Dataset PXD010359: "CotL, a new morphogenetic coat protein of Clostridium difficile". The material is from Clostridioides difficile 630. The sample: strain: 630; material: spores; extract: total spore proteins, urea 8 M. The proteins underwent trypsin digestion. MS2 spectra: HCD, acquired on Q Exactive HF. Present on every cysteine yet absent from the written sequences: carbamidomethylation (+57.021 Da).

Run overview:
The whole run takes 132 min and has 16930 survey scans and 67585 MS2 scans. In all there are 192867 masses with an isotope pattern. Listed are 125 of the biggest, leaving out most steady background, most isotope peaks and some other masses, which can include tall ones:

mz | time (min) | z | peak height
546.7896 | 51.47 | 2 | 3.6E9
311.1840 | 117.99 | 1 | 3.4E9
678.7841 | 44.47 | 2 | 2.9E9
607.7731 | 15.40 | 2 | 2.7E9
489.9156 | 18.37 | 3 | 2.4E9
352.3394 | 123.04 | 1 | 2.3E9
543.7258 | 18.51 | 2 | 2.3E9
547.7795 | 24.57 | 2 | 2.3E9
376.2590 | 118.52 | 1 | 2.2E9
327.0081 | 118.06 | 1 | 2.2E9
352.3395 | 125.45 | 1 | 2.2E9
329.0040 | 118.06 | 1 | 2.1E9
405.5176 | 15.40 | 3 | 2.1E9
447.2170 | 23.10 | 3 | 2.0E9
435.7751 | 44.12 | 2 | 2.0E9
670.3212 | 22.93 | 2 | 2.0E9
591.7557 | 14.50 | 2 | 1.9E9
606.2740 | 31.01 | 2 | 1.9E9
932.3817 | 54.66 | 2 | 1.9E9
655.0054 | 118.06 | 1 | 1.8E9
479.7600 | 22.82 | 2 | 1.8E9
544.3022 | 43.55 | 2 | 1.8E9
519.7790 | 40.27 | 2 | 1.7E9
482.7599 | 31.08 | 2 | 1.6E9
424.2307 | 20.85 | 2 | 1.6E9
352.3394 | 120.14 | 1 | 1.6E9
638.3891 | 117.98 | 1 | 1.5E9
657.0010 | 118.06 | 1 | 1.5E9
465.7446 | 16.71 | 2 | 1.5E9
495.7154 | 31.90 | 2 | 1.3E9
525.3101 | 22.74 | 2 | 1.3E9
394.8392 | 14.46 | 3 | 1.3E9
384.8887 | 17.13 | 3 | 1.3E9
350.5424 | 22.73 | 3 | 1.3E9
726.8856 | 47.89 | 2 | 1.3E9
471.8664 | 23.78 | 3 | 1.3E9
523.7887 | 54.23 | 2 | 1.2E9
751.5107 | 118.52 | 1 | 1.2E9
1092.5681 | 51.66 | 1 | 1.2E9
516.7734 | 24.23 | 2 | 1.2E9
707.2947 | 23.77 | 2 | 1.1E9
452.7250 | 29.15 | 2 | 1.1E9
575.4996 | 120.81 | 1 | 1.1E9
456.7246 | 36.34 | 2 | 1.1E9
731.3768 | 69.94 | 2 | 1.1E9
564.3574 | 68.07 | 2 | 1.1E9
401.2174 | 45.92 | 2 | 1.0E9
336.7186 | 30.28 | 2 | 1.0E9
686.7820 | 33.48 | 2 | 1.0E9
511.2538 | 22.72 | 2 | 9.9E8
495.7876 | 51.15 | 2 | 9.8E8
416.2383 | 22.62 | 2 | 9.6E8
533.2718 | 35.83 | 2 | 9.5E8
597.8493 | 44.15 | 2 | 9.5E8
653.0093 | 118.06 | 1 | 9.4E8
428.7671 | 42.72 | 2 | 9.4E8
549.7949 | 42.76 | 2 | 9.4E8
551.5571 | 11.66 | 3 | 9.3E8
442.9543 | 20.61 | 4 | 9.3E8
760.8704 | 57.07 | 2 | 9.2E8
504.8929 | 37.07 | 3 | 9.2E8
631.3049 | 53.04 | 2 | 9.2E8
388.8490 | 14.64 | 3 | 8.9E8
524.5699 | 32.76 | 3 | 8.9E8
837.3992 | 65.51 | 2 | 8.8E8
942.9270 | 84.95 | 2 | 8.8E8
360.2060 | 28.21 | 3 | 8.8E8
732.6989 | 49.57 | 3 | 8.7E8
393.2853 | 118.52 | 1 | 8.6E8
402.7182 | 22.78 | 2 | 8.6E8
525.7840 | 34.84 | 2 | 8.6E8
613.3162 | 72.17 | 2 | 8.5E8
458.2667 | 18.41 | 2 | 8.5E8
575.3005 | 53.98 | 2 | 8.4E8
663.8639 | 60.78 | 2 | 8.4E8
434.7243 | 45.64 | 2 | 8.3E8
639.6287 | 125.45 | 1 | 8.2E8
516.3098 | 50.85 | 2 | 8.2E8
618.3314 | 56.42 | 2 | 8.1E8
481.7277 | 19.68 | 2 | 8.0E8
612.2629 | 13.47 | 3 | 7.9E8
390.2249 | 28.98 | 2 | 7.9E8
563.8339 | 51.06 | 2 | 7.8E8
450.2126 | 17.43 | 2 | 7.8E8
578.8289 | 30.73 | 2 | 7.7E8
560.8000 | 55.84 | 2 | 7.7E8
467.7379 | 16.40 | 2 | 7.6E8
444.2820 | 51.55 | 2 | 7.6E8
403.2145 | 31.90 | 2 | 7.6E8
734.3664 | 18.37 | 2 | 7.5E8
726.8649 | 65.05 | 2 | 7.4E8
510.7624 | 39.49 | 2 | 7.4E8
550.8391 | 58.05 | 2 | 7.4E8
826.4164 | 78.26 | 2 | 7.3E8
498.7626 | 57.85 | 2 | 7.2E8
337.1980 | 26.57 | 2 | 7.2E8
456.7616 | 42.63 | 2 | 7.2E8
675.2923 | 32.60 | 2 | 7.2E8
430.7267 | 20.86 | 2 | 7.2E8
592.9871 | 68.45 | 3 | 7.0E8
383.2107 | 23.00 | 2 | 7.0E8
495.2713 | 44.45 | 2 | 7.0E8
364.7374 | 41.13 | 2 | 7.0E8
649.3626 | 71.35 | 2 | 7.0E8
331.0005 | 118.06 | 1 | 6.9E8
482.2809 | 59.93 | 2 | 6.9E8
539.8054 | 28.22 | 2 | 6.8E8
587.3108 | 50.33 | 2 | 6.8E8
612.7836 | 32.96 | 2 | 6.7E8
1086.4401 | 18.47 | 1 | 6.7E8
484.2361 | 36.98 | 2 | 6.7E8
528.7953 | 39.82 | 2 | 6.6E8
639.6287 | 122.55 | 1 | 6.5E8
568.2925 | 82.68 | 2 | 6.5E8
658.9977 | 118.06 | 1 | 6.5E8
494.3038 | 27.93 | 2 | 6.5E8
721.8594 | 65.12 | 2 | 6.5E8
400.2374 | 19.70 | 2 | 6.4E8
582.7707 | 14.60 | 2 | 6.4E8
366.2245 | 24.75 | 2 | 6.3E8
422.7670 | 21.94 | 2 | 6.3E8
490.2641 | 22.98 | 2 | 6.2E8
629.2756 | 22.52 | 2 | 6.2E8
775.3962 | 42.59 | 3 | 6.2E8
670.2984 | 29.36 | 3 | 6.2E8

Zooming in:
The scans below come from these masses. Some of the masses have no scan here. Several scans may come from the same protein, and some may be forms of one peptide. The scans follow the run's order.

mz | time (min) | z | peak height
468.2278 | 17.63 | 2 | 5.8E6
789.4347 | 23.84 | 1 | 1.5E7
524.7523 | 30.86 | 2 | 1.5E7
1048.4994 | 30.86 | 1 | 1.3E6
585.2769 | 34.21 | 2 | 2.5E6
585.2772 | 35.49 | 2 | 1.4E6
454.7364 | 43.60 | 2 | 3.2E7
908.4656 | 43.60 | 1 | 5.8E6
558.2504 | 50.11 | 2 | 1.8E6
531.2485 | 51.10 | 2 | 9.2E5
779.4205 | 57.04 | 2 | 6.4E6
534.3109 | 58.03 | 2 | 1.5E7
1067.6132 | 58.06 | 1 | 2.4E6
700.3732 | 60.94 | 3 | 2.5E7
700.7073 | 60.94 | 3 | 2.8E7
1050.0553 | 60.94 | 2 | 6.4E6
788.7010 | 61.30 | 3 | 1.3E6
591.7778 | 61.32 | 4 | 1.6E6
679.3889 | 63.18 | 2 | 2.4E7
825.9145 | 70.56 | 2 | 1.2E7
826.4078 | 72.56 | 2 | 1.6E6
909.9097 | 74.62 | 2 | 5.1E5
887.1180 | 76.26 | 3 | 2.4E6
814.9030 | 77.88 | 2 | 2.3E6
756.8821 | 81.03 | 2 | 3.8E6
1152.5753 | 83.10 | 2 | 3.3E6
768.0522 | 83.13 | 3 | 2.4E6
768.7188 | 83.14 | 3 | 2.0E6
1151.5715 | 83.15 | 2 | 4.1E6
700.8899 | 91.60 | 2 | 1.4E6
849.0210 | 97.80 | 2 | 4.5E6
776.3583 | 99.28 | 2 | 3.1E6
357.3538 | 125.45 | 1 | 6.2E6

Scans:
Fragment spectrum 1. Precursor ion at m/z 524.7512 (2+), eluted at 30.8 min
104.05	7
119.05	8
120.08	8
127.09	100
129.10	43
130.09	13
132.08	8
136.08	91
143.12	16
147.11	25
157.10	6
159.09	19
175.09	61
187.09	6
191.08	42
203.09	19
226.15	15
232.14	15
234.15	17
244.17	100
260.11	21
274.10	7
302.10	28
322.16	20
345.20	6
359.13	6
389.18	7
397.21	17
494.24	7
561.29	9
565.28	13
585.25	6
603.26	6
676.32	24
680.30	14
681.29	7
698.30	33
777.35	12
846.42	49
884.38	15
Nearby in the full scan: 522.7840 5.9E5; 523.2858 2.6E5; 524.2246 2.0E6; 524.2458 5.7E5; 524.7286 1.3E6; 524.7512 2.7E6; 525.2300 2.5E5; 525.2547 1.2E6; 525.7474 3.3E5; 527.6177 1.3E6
Assignment: AMGIDTTDPK
Confidence in the match: 0.99
From: Transcription termination/antitermination protein NusG (nusG, Q18CE6)
What each peak is:
104.05: immonium M
129.10: y(1)-H2O
130.09: y(1)-NH3
147.11: y(1)
175.09: a(2)
203.09: b(2)
226.15: y(2)-H2O
244.17: y(2)
260.11: b(3)
561.29: y(5)
676.32: y(6)
846.42: y(8)
884.38: b(9)-H2O

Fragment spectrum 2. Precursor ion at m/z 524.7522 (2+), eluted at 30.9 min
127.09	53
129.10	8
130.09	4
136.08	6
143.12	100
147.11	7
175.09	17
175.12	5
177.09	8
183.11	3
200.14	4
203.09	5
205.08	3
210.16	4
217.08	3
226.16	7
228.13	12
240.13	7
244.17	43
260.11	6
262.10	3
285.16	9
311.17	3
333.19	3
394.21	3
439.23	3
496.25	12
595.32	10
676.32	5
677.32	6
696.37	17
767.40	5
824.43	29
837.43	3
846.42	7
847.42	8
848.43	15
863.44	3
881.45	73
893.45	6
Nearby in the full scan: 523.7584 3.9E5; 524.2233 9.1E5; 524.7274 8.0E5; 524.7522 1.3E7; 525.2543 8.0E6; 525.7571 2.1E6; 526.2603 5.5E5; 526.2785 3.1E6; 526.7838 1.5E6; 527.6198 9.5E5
The same precursor as scan 1 and at about the same time. Shared peaks include that scan's b(2), b(3), y(1), y(2), y(6) and y(8).
Assignment: AMGIDTTDPK
Confidence in the match: 0.99
From: Transcription termination/antitermination protein NusG (nusG, Q18CE6)
What each peak is:
129.10: y(1)-H2O
130.09: y(1)-NH3
147.11: y(1)
175.09: a(2)
203.09: b(2)
226.16: y(2)-H2O
244.17: y(2)
260.11: b(3)
676.32: y(6)
846.42: y(8)

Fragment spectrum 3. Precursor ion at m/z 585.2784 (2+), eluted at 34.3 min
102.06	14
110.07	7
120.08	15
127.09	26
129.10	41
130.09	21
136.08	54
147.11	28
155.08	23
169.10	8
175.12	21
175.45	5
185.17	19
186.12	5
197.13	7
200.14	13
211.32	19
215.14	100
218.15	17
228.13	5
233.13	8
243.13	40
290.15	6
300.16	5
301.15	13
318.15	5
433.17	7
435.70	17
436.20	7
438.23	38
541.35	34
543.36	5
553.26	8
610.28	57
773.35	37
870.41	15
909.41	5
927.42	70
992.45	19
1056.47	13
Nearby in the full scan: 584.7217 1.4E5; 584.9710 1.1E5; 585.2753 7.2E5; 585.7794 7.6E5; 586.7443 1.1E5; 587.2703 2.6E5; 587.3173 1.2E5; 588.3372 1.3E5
Assignment: LEGPYGN(+0.98)GYAK
Confidence in the match: 0.99
From: Dihydroorotate dehydrogenase electron transfer subunit (pyrK, Q18CS7)
What each peak is:
102.06: immonium E
127.09: int. GP-CO
129.10: y(1)-H2O
130.09: y(1)-NH3
136.08: immonium Y
147.11: y(1)
155.08: int. GP
200.14: y(2)-H2O
215.14: a(2)
218.15: y(2)
243.13: b(2)
300.16: b(3)
318.15: int. GPY
433.17: int. PYGN(+0.98)
435.70: y(8)++
438.23: y(4)
553.26: y(5)
610.28: y(6)
773.35: y(7)
870.41: y(8)
927.42: y(9)
1056.47: y(10)

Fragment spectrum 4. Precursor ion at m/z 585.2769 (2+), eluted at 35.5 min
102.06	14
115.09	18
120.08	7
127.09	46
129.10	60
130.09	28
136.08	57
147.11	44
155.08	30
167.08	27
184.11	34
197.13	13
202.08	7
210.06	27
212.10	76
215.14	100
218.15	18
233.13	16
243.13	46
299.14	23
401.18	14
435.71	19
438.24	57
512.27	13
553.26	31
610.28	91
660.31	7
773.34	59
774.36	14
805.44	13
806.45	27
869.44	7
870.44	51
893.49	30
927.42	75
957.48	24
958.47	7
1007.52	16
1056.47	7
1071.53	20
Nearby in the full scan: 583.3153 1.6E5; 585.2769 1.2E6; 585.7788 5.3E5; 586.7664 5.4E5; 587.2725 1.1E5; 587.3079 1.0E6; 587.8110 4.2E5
Same precursor as scan 3. Shared peaks include that scan's y(2), y(4), y(5), y(6), y(7), y(8)++, y(9) and y(10).
Assignment: LEGPYGN(+0.98)GYAK
Confidence in the match: 0.99
From: Dihydroorotate dehydrogenase electron transfer subunit (pyrK, Q18CS7)
What each peak is:
102.06: immonium E
127.09: int. GP-CO
129.10: y(1)-H2O
130.09: y(1)-NH3
136.08: immonium Y
147.11: y(1)
155.08: int. GP
215.14: a(2)
218.15: y(2)
243.13: b(2)
435.71: y(8)++
438.24: y(4)
553.26: y(5)
610.28: y(6)
773.34: y(7)
927.42: y(9)
1056.47: y(10)

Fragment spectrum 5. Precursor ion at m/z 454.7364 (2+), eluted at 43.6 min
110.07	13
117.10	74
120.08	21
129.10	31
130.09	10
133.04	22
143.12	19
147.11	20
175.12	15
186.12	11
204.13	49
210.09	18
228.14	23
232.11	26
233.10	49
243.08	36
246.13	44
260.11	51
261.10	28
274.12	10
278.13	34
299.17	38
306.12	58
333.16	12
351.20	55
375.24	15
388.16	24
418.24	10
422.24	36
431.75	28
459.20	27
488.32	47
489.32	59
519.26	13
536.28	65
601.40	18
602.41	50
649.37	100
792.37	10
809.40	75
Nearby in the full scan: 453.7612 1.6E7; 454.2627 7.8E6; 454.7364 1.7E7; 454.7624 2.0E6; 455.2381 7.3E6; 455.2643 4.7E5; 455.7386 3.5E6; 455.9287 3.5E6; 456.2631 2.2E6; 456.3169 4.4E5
Assignment: VCINAFGK
Confidence in the match: 0.99
From: Transcription termination/antitermination protein NusG (nusG, Q18CE6)
What each peak is:
120.08: immonium F
129.10: y(1)-H2O
130.09: y(1)-NH3
133.04: immonium C(cam)
147.11: y(1)
186.12: y(2)-H2O
204.13: y(2)
232.11: a(2)
260.11: b(2)
299.17: int. INA
333.16: int. NAF
351.20: y(3)
388.16: int. CIN
422.24: y(4)
459.20: int. CINA
519.26: y(5)-NH3
536.28: y(5)
649.37: y(6)
792.37: y(7)-NH3
809.40: y(7)

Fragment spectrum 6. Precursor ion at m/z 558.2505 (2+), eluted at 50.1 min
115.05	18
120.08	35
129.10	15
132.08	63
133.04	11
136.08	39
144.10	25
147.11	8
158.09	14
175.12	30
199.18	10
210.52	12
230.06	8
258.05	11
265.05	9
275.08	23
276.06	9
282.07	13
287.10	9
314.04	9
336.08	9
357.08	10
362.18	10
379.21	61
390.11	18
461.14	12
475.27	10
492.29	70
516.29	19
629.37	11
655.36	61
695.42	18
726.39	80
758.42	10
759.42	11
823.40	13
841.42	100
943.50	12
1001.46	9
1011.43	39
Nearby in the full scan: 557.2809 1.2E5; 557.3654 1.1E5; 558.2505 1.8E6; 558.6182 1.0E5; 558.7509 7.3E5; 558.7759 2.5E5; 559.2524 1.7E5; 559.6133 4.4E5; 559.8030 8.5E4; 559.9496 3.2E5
Assignment: NCDAYLGFR
Confidence in the match: 0.99
From: Dihydroorotate dehydrogenase electron transfer subunit (pyrK, Q18CS7)
What each peak is:
120.08: immonium F
133.04: immonium C(cam)
136.08: immonium Y
158.09: y(1)-NH3
175.12: y(1)
258.05: b(2)-NH3
275.08: b(2)
276.06: int. CD
362.18: y(3)-NH3
379.21: y(3)
390.11: b(3)
461.14: b(4)
475.27: y(4)-NH3
492.29: y(4)
655.36: y(5)
726.39: y(6)
841.42: y(7)
1001.46: y(8)

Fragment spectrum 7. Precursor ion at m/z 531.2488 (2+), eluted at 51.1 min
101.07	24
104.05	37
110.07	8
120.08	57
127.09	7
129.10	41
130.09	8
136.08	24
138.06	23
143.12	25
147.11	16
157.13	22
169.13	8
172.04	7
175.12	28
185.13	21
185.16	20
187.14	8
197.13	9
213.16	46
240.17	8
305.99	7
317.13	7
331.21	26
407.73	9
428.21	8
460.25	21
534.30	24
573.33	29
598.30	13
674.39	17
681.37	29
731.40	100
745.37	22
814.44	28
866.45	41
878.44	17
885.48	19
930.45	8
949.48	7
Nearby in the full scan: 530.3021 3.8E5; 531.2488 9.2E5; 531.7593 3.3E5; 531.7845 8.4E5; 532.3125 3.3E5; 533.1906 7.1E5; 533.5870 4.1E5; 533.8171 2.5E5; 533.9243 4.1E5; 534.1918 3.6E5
Assignment: MGQFYM(+15.99)LR
Confidence in the match: 0.99
From: Dihydroorotate dehydrogenase electron transfer subunit (pyrK, Q18CS7)
What each peak is:
101.07: immonium Q
104.05: immonium M
120.08: immonium F
136.08: immonium Y
175.12: y(1)
317.13: b(3)
534.30: y(4)-CH4SO
598.30: y(4)
681.37: y(5)-CH4SO
745.37: y(5)
866.45: y(7)-CH4SO
930.45: y(7)

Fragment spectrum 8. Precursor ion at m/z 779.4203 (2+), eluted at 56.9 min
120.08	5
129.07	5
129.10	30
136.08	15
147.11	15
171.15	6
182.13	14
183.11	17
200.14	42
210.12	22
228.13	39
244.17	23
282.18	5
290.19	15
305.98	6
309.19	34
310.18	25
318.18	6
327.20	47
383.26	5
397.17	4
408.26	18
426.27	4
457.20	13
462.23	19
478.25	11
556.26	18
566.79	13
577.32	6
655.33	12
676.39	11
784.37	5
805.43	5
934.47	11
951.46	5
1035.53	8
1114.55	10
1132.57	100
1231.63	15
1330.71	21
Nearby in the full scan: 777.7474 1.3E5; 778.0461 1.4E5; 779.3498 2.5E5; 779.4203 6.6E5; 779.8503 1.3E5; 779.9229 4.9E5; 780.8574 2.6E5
Assignment: QVVVPTEEVVETTK
Confidence in the match: 0.99
From: Transcription termination/antitermination protein NusG (nusG, Q18CE6)
What each peak is:
129.10: y(1)-H2O
147.11: y(1)
200.14: a(2)
210.12: b(2)-H2O
228.13: b(2)
309.19: b(3)-H2O
310.18: b(3)-NH3
327.20: b(3)
408.26: b(4)-H2O
426.27: b(4)
457.20: int. PTEE
478.25: y(4)
556.26: int. PTEEV
566.79: y(10)++
577.32: y(5)
655.33: int. PTEEVV
676.39: y(6)
805.43: y(7)
934.47: y(8)
1035.53: y(9)
1114.55: y(10)-H2O
1132.57: y(10)
1231.63: y(11)
1330.71: y(12)

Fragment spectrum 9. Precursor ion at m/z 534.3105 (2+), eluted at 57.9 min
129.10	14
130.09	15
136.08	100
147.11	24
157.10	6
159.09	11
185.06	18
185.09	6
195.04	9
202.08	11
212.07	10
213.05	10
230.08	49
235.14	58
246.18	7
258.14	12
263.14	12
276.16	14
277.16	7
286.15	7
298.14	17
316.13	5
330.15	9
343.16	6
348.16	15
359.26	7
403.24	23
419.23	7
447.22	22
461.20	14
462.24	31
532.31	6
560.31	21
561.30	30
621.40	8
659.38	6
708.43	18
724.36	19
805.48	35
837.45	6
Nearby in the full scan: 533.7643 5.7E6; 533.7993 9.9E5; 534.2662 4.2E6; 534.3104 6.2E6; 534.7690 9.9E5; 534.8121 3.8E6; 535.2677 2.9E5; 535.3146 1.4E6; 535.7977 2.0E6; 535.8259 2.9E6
Assignment: VYPSYVLVK
Confidence in the match: 0.99
From: Transcription termination/antitermination protein NusG (nusG, Q18CE6)
What each peak is:
129.10: y(1)-H2O
130.09: y(1)-NH3
136.08: immonium Y
147.11: y(1)
157.10: int. PS-CO
185.09: int. PS
235.14: a(2)
246.18: y(2)
263.14: b(2)
330.15: int. YPS-H2O
348.16: int. YPS
359.26: y(3)
403.24: y(7)++
419.23: a(4)
447.22: b(4)
560.31: int. PSYVL
621.40: y(5)
659.38: int. PSYVLV
708.43: y(6)
805.48: y(7)
Another precursor seems to contribute: DNLYVWEK [z=2] - b(2) 230.08, y(2) 276.16, b(3) 343.16, y(3) 462.24, y(4) 561.30, y(5) 724.36, y(6) 837.45

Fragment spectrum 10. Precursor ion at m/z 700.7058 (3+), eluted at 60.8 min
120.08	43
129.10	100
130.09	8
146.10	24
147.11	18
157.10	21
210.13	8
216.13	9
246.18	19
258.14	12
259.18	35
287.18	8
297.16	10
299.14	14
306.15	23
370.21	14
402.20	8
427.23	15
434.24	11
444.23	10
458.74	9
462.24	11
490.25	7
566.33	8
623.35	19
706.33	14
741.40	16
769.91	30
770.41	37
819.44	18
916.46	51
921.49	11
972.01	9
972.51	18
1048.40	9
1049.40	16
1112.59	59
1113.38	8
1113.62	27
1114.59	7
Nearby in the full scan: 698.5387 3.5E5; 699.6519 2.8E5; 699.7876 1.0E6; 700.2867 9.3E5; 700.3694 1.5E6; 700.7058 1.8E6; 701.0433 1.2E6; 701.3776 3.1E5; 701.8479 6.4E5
Assignment: GVTGFVGPGSKPVPLSEDEVK via the M+1 peak
Confidence in the match: 0.99
From: Transcription termination/antitermination protein NusG (nusG, Q18CE6)
What each peak is:
120.08: immonium F
129.10: a(2)
130.09: y(1)-NH3
147.11: y(1)
157.10: b(2)
216.13: int. SK
246.18: y(2)
258.14: b(3)
297.16: b(4)-H2O
299.14: int. GPGS
306.15: int. TGF
370.21: int. PGSK
434.24: a(5)
444.23: b(5)-H2O
458.74: y(8)++
462.24: b(5)
490.25: y(4)
566.33: int. PGSKPV
706.33: y(6)
741.40: y(14)++
769.91: y(15)++
770.41: y(15)++ isotope
819.44: y(16)++
916.46: y(8)
921.49: y(18)++
972.01: y(19)++
972.51: y(19)++ isotope
1112.59: y(10)

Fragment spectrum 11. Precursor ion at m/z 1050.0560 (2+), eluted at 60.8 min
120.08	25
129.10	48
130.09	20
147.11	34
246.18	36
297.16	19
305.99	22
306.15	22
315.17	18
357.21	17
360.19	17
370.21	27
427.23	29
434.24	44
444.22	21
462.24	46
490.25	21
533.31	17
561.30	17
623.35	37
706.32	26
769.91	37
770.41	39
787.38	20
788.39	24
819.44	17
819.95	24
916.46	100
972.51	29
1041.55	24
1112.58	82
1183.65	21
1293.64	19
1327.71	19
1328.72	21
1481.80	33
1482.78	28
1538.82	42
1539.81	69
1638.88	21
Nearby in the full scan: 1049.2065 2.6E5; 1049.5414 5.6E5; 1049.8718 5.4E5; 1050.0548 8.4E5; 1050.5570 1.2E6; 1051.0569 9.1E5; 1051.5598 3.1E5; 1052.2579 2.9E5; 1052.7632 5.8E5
Assignment: GVTGFVGPGSKPVPLSEDEVK
Confidence in the match: 0.99
From: Transcription termination/antitermination protein NusG (nusG, Q18CE6)
What each peak is:
120.08: immonium F
129.10: a(2)
130.09: y(1)-NH3
147.11: y(1)
246.18: y(2)
297.16: b(4)-H2O
306.15: int. TGF
315.17: b(4)
357.21: y(3)-H2O
370.21: int. PGSK
434.24: a(5)
444.22: b(5)-H2O
462.24: b(5)
490.25: y(4)
533.31: a(6)
561.30: b(6)
706.32: y(6)
769.91: y(15)++
770.41: y(15)++ isotope
819.44: y(16)++
819.95: y(16)++ isotope
916.46: y(8)
1041.55: precursor-NH3++
1112.58: y(10)
1183.65: b(13)
1327.71: y(12)
1328.72: y(12) isotope
1481.80: y(14)
1538.82: y(15)
1539.81: y(15) isotope

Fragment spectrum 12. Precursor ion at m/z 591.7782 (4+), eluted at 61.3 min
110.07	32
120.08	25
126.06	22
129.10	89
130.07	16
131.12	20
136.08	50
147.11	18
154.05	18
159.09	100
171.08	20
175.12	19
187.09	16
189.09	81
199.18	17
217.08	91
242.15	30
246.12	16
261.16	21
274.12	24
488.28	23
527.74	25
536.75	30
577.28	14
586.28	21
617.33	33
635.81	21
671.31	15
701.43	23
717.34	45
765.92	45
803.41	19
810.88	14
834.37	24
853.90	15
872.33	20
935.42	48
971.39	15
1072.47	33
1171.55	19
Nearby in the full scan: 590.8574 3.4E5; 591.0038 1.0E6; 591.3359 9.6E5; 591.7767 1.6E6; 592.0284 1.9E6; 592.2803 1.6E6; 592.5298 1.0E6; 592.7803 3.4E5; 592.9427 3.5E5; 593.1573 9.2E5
Assignment: SELQEASWYVVHTYSGHENK
Confidence in the match: 0.99
From: Transcription termination/antitermination protein NusG (nusG, Q18CE6)
What each peak is:
110.07: immonium H
129.10: y(1)-H2O
136.08: immonium Y
147.11: y(1)
159.09: immonium W
187.09: y(3)-NH3++
189.09: a(2)
217.08: b(2)
242.15: int. LQ
246.12: int. SW-CO
261.16: y(2)
274.12: int. SW
527.74: y(9)-H2O++
536.75: y(9)++
577.28: y(10)-H2O++
586.28: y(10)++
635.81: y(11)++
671.31: y(6)
717.34: y(12)++
834.37: y(7)
853.90: y(14)++
935.42: y(8)
1072.47: y(9)
1171.55: y(10)

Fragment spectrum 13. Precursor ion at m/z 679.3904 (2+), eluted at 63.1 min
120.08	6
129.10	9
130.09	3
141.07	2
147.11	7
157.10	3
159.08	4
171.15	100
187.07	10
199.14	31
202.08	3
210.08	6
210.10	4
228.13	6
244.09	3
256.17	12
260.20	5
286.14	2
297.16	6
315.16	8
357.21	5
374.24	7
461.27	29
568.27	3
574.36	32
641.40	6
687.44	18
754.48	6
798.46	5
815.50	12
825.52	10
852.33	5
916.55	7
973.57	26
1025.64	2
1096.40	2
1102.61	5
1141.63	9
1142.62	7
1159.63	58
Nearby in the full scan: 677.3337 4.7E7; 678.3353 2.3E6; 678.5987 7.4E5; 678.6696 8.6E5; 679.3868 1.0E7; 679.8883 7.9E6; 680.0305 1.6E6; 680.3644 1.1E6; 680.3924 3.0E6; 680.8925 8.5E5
Assignment: VVGEGTQILSNLK
Confidence in the match: 0.99
From: Dihydroorotate dehydrogenase electron transfer subunit (pyrK, Q18CS7)
What each peak is:
129.10: y(1)-H2O
130.09: y(1)-NH3
141.07: int. GT-H2O
147.11: y(1)
157.10: int. VG
159.08: int. GT
171.15: a(2)
187.07: int. GE
199.14: b(2)
202.08: int. SN
228.13: int. NL
244.09: int. GEG
256.17: b(3)
260.20: y(2)
286.14: int. VGE
297.16: int. LSN-H2O
315.16: int. LSN
357.21: y(3)-NH3
374.24: y(3)
461.27: y(4)
574.36: y(5)
687.44: y(6)
798.46: y(7)-NH3
815.50: y(7)
916.55: y(8)
973.57: y(9)
1102.61: y(10)
1141.63: y(11)-H2O
1142.62: y(11)-NH3
1159.63: y(11)

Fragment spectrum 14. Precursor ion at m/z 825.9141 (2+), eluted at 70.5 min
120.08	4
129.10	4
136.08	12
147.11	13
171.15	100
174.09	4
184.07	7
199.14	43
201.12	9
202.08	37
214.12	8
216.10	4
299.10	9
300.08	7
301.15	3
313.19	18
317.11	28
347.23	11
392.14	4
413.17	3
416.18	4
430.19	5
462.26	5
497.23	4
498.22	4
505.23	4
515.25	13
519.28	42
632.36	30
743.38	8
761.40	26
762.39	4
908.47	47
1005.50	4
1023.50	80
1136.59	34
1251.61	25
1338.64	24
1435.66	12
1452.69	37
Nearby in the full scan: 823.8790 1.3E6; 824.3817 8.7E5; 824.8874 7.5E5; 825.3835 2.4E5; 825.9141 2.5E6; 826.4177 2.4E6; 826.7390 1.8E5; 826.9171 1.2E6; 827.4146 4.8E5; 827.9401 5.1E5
Assignment: VVNSDIDFEIGDTVK
Confidence in the match: 0.99
From: Transcription termination/antitermination protein NusG (nusG, Q18CE6)
What each peak is:
120.08: immonium F
129.10: y(1)-H2O
147.11: y(1)
171.15: a(2)
174.09: int. NS-CO
184.07: int. NS-H2O
199.14: b(2)
201.12: int. TV
202.08: int. NS
214.12: int. VN
299.10: int. NSD-H2O
301.15: int. VNS
313.19: b(3)
317.11: int. NSD
347.23: y(3)
392.14: int. DFE
416.18: int. VNSD
430.19: int. NSDI
462.26: y(4)
497.23: b(5)-H2O
498.22: b(5)-NH3
505.23: int. IDFE
515.25: b(5)
519.28: y(5)
632.36: y(6)
761.40: y(7)
908.47: y(8)
1005.50: y(9)-H2O
1023.50: y(9)
1136.59: y(10)
1251.61: y(11)
1338.64: y(12)
1435.66: y(13)-NH3
1452.69: y(13)

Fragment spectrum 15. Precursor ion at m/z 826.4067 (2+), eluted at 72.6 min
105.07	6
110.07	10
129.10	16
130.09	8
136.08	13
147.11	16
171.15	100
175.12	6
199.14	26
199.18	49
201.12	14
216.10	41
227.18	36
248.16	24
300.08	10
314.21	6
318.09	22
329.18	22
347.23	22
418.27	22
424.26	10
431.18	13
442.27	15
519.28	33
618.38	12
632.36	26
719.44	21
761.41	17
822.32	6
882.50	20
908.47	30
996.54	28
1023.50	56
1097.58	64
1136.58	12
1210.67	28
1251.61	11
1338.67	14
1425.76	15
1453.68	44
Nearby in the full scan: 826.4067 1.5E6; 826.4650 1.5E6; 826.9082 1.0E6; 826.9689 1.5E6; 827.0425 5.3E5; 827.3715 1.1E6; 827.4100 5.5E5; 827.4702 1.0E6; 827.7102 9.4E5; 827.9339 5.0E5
Relative to scan 14, this peptide measures about 0.99 Da heavier. Recurring here: scan 14's y(3), y(5), y(6), y(7), y(8), y(9), y(10) and y(11). Shifted by that mass: that scan's y(13) to 1453.68.
Assignment: VVN(+0.98)SDIDFEIGDTVK
Confidence in the match: 0.90
From: Transcription termination/antitermination protein NusG (nusG, Q18CE6)
What each peak is:
129.10: y(1)-H2O
130.09: y(1)-NH3
147.11: y(1)
171.15: a(2)
199.14: b(2)
201.12: int. TV
300.08: int. N(+0.98)SD-H2O
318.09: int. N(+0.98)SD
347.23: y(3)
431.18: int. N(+0.98)SDI
519.28: y(5)
632.36: y(6)
761.41: y(7)
908.47: y(8)
1023.50: y(9)
1136.58: y(10)
1251.61: y(11)
1453.68: y(13)

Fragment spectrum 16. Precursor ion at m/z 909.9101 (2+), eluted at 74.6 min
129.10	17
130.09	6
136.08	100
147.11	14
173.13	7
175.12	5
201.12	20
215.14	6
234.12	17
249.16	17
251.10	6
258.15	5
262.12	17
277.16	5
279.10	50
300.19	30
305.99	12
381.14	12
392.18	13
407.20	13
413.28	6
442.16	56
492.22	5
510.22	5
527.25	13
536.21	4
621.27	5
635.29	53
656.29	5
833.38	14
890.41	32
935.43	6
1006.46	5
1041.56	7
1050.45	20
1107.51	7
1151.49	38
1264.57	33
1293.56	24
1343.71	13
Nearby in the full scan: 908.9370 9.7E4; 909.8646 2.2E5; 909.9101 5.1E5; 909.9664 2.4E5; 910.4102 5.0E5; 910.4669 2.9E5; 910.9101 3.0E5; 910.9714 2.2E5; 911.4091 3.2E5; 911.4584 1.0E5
Assignment: YDYILTCGPTPMMEK
Confidence in the match: 0.99
From: Dihydroorotate dehydrogenase electron transfer subunit (pyrK, Q18CS7)
What each peak is:
129.10: y(1)-H2O
130.09: y(1)-NH3
136.08: immonium Y
147.11: y(1)
215.14: int. LT
249.16: int. YI-CO
251.10: a(2)
258.15: y(2)-H2O
277.16: int. YI
279.10: b(2)
392.18: int. DYI
407.20: y(3)
442.16: b(3)
635.29: y(5)
833.38: y(7)
890.41: y(8)
1151.49: y(10)
1264.57: y(11)
Another precursor seems to contribute: SLVLLGETASNIENCAK [z=2] - b(2) 201.12, b(3) 300.19, b(4) 413.28, y(4) 492.22, y(5) 621.27, y(9) 1006.46, y(10) 1107.51, y(12) 1293.56

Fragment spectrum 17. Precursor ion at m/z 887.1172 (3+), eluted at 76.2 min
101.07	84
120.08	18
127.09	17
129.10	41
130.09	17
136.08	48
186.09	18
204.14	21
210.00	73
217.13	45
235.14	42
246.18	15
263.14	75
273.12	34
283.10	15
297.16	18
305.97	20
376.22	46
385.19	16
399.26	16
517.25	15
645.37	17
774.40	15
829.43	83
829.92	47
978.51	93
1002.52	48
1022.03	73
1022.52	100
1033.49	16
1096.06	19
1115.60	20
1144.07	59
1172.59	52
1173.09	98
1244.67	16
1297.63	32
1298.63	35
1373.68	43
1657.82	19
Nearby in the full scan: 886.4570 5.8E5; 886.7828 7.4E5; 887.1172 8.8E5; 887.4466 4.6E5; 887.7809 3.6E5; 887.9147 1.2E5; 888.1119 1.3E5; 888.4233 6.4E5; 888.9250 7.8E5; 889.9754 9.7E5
Assignment: VSQGPFSGQIGNIEEIDLENREVK via the M+1 peak
Confidence in the match: 0.99
From: Transcription termination/antitermination protein NusG (nusG, Q18CE6)
What each peak is:
101.07: immonium Q
120.08: immonium F
129.10: y(1)-H2O
130.09: y(1)-NH3
246.18: y(2)
273.12: int. SQG
297.16: b(3)-H2O
645.37: y(5)
774.40: y(6)
829.43: y(14)++
978.51: y(17)++
1002.52: y(8)
1022.03: y(18)++
1022.52: y(18)++ isotope
1115.60: y(9)
1144.07: y(20)++
1172.59: b(12)
1244.67: y(10)
1373.68: y(11)
1657.82: y(14)

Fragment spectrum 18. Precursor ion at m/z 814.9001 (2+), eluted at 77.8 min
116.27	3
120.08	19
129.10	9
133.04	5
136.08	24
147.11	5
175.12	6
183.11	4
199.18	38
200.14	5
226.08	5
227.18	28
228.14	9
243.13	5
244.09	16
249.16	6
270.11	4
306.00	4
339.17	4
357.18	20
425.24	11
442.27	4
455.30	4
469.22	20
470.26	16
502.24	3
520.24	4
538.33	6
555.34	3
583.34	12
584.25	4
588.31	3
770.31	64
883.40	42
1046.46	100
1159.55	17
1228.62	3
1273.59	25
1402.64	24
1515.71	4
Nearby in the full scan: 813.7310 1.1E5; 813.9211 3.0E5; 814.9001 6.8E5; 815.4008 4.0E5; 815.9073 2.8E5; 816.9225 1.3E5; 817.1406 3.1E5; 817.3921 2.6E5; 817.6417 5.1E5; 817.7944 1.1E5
Assignment: ILENIYIGEDMYR
Confidence in the match: 0.99
From: Dihydroorotate dehydrogenase electron transfer subunit (pyrK, Q18CS7)
What each peak is:
136.08: immonium Y
175.12: y(1)
199.18: a(2)
200.14: int. NI-CO
226.08: int. EN-H2O
227.18: b(2)
228.14: int. NI
243.13: int. LE
244.09: int. EN
339.17: int. LEN-H2O
357.18: int. LEN
442.27: a(4)
469.22: y(3)
470.26: b(4)
520.24: int. ENIY
583.34: b(5)
584.25: y(4)
770.31: y(6)
883.40: y(7)
1046.46: y(8)
1159.55: y(9)
1273.59: y(10)
1402.64: y(11)
1515.71: y(12)

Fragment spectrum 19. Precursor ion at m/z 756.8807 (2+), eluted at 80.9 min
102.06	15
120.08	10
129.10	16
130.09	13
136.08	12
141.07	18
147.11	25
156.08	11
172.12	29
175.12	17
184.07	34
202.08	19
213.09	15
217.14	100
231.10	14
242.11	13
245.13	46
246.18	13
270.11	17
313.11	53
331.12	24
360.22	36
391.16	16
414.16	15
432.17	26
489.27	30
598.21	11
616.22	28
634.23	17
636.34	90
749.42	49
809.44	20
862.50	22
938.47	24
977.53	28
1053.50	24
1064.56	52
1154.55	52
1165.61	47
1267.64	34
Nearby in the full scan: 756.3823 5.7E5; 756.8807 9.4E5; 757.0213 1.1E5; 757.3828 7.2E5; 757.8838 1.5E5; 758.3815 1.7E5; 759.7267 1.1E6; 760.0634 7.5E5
Assignment: MIITDESWYVVR via the M+1 peak
Confidence in the match: 0.99
From: Transcription termination/antitermination protein NusG (nusG, Q18CE6)
What each peak is:
102.06: immonium E
136.08: immonium Y
175.12: y(1)
217.14: a(2)
245.13: b(2)
809.44: y(6)
938.47: y(7)
1053.50: y(8)
1154.55: y(9)
1267.64: y(10)

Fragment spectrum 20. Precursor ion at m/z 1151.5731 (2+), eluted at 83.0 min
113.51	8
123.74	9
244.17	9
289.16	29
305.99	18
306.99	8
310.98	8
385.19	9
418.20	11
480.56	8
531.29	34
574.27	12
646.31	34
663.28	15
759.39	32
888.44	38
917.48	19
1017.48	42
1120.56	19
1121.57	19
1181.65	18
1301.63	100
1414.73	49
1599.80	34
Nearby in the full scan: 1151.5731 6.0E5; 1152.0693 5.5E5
Assignment: VSQGPFSGQIGNIEEIDLENR
Confidence in the match: 0.90
From: Transcription termination/antitermination protein NusG (nusG, Q18CE6)
What each peak is:
289.16: y(2)
418.20: y(3)
531.29: y(4)
646.31: y(5)
759.39: y(6)
888.44: b(9)
1017.48: y(8)
1301.63: y(11)
1414.73: y(12)
1599.80: y(14)

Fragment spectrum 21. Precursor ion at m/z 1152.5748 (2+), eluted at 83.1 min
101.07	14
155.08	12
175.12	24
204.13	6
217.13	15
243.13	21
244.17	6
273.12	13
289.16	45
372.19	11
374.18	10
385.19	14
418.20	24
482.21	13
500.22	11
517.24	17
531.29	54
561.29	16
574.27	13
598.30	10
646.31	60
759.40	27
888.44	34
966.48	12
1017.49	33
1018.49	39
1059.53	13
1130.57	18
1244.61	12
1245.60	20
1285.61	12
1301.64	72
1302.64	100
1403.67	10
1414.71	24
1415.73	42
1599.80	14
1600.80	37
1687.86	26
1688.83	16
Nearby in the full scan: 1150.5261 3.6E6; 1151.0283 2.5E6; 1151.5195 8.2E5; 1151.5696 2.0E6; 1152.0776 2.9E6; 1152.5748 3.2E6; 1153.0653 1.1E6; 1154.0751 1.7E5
Assignment: VSQGPFSGQIGNIEEIDLENR via the M+2 peak
Confidence in the match: 0.95
From: Transcription termination/antitermination protein NusG (nusG, Q18CE6)
What each peak is:
101.07: immonium Q
155.08: int. GP
175.12: y(1)
243.13: int. IE
273.12: int. SQG
289.16: y(2)
372.19: b(4)
418.20: y(3)
517.24: int. PFSGQ
531.29: y(4)
598.30: b(6)-H2O
646.31: y(5)
759.40: y(6)
888.44: b(9)
1017.49: y(8)
1018.49: y(8) isotope
1130.57: y(9)
1244.61: y(10)
1301.64: y(11)
1302.64: y(11) isotope
1414.71: b(14)
1415.73: b(14) isotope
1599.80: y(14)
1600.80: y(14) isotope

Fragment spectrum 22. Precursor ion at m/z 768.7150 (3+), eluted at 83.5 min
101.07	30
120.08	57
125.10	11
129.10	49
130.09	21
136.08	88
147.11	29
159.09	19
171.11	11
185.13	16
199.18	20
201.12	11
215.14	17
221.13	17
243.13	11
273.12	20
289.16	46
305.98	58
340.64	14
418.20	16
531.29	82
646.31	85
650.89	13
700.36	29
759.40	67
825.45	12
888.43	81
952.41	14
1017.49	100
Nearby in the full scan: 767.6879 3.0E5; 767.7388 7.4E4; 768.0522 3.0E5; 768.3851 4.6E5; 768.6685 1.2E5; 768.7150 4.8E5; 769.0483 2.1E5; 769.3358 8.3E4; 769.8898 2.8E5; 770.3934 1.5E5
Assignment: VSQGPFSGQIGNIEEIDLENR via the M+2 peak
Confidence in the match: 0.80
Alternative assignments: none of these (0.20)
From: Transcription termination/antitermination protein NusG (nusG, Q18CE6), if the peptide is right
What each peak is:
101.07: immonium Q
120.08: immonium F
171.11: int. IG
215.14: int. IE-CO
243.13: int. IE
273.12: int. SQG
289.16: y(2)
418.20: y(3)
531.29: y(4)
646.31: y(5)
759.40: y(6)
888.43: b(9)
1017.49: y(8)

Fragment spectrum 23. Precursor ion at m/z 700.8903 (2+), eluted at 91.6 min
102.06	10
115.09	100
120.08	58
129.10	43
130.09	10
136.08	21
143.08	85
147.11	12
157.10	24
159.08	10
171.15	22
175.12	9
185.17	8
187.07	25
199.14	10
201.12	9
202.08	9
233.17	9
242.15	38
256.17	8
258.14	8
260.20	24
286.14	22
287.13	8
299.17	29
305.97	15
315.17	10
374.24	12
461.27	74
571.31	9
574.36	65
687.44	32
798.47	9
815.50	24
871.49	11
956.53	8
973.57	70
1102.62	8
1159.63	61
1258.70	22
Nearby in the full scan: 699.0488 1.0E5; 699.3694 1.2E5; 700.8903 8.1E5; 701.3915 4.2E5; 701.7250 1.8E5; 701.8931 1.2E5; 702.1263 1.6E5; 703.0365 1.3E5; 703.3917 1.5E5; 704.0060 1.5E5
Against scan 13, the neutral mass is about 43.00 Da heavier. The peaks in common include scan 13's y(3), y(4), y(5), y(6), y(7), y(9), y(10) and y(11). Shifted by that mass: scan 13's b(3) to 299.17.
Assignment: (+43.01)-VVGEGTQILSNLK
Confidence in the match: 0.85
Alternative assignments: none of these (0.15)
From: Dihydroorotate dehydrogenase electron transfer subunit (pyrK, Q18CS7)
What each peak is:
102.06: immonium E
115.09: a(1)
129.10: y(1)-H2O
130.09: y(1)-NH3
143.08: b(1)
147.11: y(1)
157.10: int. VG
159.08: int. GT
187.07: int. GE
201.12: int. LS
202.08: int. SN
242.15: b(2)
260.20: y(2)
286.14: int. VGE
287.13: int. GTQ
299.17: b(3)
315.17: int. LSN
374.24: y(3)
461.27: y(4)
571.31: y(11)-H2O++
574.36: y(5)
687.44: y(6)
798.47: y(7)-NH3
815.50: y(7)
973.57: y(9)
1102.62: y(10)
1159.63: y(11)
1258.70: y(12)

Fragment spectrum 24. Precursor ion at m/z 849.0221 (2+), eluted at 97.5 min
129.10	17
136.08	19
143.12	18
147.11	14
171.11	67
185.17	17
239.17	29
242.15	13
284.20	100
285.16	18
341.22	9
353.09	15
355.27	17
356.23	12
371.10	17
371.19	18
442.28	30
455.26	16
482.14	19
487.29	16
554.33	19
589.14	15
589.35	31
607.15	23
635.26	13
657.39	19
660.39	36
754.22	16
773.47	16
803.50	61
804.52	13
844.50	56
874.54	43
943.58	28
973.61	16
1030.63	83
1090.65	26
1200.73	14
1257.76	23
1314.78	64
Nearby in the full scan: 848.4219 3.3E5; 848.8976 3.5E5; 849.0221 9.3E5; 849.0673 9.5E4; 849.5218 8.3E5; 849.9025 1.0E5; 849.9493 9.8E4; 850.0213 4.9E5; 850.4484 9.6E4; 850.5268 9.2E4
Assignment: VALVGGGIGVAPLYLVAK
Confidence in the match: 0.99
From: Dihydroorotate dehydrogenase electron transfer subunit (pyrK, Q18CS7)
What each peak is:
129.10: y(1)-H2O
136.08: immonium Y
143.12: a(2)
147.11: y(1)
171.11: b(2)
284.20: b(3)
285.16: int. GGGI
341.22: int. ALVG
487.29: int. PLYL
554.33: b(7)
657.39: int. PLYLVA
803.50: y(7)
874.54: y(8)
973.61: y(9)
1030.63: y(10)
1200.73: y(12)
1257.76: y(13)
1314.78: y(14)

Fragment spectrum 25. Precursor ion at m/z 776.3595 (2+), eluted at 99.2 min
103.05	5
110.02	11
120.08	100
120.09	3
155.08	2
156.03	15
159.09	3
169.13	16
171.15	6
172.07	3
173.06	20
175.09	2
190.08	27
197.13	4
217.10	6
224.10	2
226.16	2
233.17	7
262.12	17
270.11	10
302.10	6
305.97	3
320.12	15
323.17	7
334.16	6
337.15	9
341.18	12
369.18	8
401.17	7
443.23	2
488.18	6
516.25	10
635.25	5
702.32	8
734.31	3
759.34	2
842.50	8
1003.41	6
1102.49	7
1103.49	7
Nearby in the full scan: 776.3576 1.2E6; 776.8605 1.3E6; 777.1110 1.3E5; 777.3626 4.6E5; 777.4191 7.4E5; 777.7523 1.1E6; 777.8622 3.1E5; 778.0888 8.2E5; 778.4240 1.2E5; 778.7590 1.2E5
Assignment: DGPVFWGEDVIFNG
Confidence in the match: 0.99
From: Dihydroorotate dehydrogenase electron transfer subunit (pyrK, Q18CS7)
What each peak is:
120.08: immonium F
155.08: int. GP
159.09: immonium W
169.13: int. PV-CO
172.07: y(2)-H2O
173.06: b(2)
190.08: y(2)
197.13: int. PV
262.12: int. FN
270.11: b(3)
302.10: int. GED
320.12: y(3)-NH3
334.16: int. FW
337.15: y(3)
341.18: a(4)
369.18: b(4)
401.17: int. GEDV
488.18: int. WGED
516.25: b(5)
702.32: b(6)
759.34: b(7)
1003.41: b(9)
1102.49: b(10)
1103.49: b(10) isotope

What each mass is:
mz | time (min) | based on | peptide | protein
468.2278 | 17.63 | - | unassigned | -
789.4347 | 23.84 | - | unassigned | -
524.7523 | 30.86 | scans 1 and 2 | AMGIDTTDPK | nusG
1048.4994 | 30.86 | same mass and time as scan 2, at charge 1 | AMGIDTTDPK | nusG
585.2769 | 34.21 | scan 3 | LEGPYGN(+0.98)GYAK | pyrK
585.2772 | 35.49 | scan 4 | LEGPYGN(+0.98)GYAK | pyrK
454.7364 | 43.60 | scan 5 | VCINAFGK | nusG
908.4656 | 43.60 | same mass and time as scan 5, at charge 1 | VCINAFGK | nusG
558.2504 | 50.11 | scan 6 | NCDAYLGFR | pyrK
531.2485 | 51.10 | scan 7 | MGQFYM(+15.99)LR | pyrK
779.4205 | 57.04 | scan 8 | QVVVPTEEVVETTK | nusG
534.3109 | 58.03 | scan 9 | VYPSYVLVK | nusG
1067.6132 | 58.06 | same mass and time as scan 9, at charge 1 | VYPSYVLVK | nusG
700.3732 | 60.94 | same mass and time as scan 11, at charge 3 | GVTGFVGPGSKPVPLSEDEVK | nusG
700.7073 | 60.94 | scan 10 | GVTGFVGPGSKPVPLSEDEVK via the M+1 peak | nusG
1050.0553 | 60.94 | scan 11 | GVTGFVGPGSKPVPLSEDEVK | nusG
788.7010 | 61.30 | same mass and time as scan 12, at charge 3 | SELQEASWYVVHTYSGHENK | nusG
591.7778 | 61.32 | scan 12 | SELQEASWYVVHTYSGHENK | nusG
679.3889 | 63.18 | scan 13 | VVGEGTQILSNLK | pyrK
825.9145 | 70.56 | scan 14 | VVNSDIDFEIGDTVK | nusG
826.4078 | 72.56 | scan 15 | VVN(+0.98)SDIDFEIGDTVK | nusG
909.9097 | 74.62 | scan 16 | YDYILTCGPTPMMEK | pyrK
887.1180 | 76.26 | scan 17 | VSQGPFSGQIGNIEEIDLENREVK via the M+1 peak | nusG
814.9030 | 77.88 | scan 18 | ILENIYIGEDMYR | pyrK
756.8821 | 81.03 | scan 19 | MIITDESWYVVR via the M+1 peak | nusG
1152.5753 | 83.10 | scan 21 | VSQGPFSGQIGNIEEIDLENR via the M+2 peak | nusG
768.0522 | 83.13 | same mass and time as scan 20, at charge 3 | VSQGPFSGQIGNIEEIDLENR | nusG
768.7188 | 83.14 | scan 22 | VSQGPFSGQIGNIEEIDLENR via the M+2 peak (uncertain) | nusG, if the peptide is right
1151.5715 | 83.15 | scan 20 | VSQGPFSGQIGNIEEIDLENR | nusG
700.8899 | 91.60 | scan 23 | (+43.01)-VVGEGTQILSNLK | pyrK
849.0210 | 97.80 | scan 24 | VALVGGGIGVAPLYLVAK | pyrK
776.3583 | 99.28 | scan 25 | DGPVFWGEDVIFNG | pyrK
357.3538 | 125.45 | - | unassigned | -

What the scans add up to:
- Scans 1, 2, 5, 8, 9, 10, 11, 12, 14, 15, 17, 19, 20 and 21: 10 peptides of Transcription termination/antitermination protein NusG (nusG, Q18CE6). These scans cover residues 2-21, 41-54, 65-85 and 89-166 of its 180 residues. Scan 22 may belong here too.
- Scans 3, 4, 6, 7, 13, 16, 18, 23, 24 and 25: 8 peptides of Dihydroorotate dehydrogenase electron transfer subunit (pyrK, Q18CS7). These scans cover residues 4-16, 27-34, 62-74, 81-91, 96-113, 117-125, 159-173 and 217-230 of its 230 residues.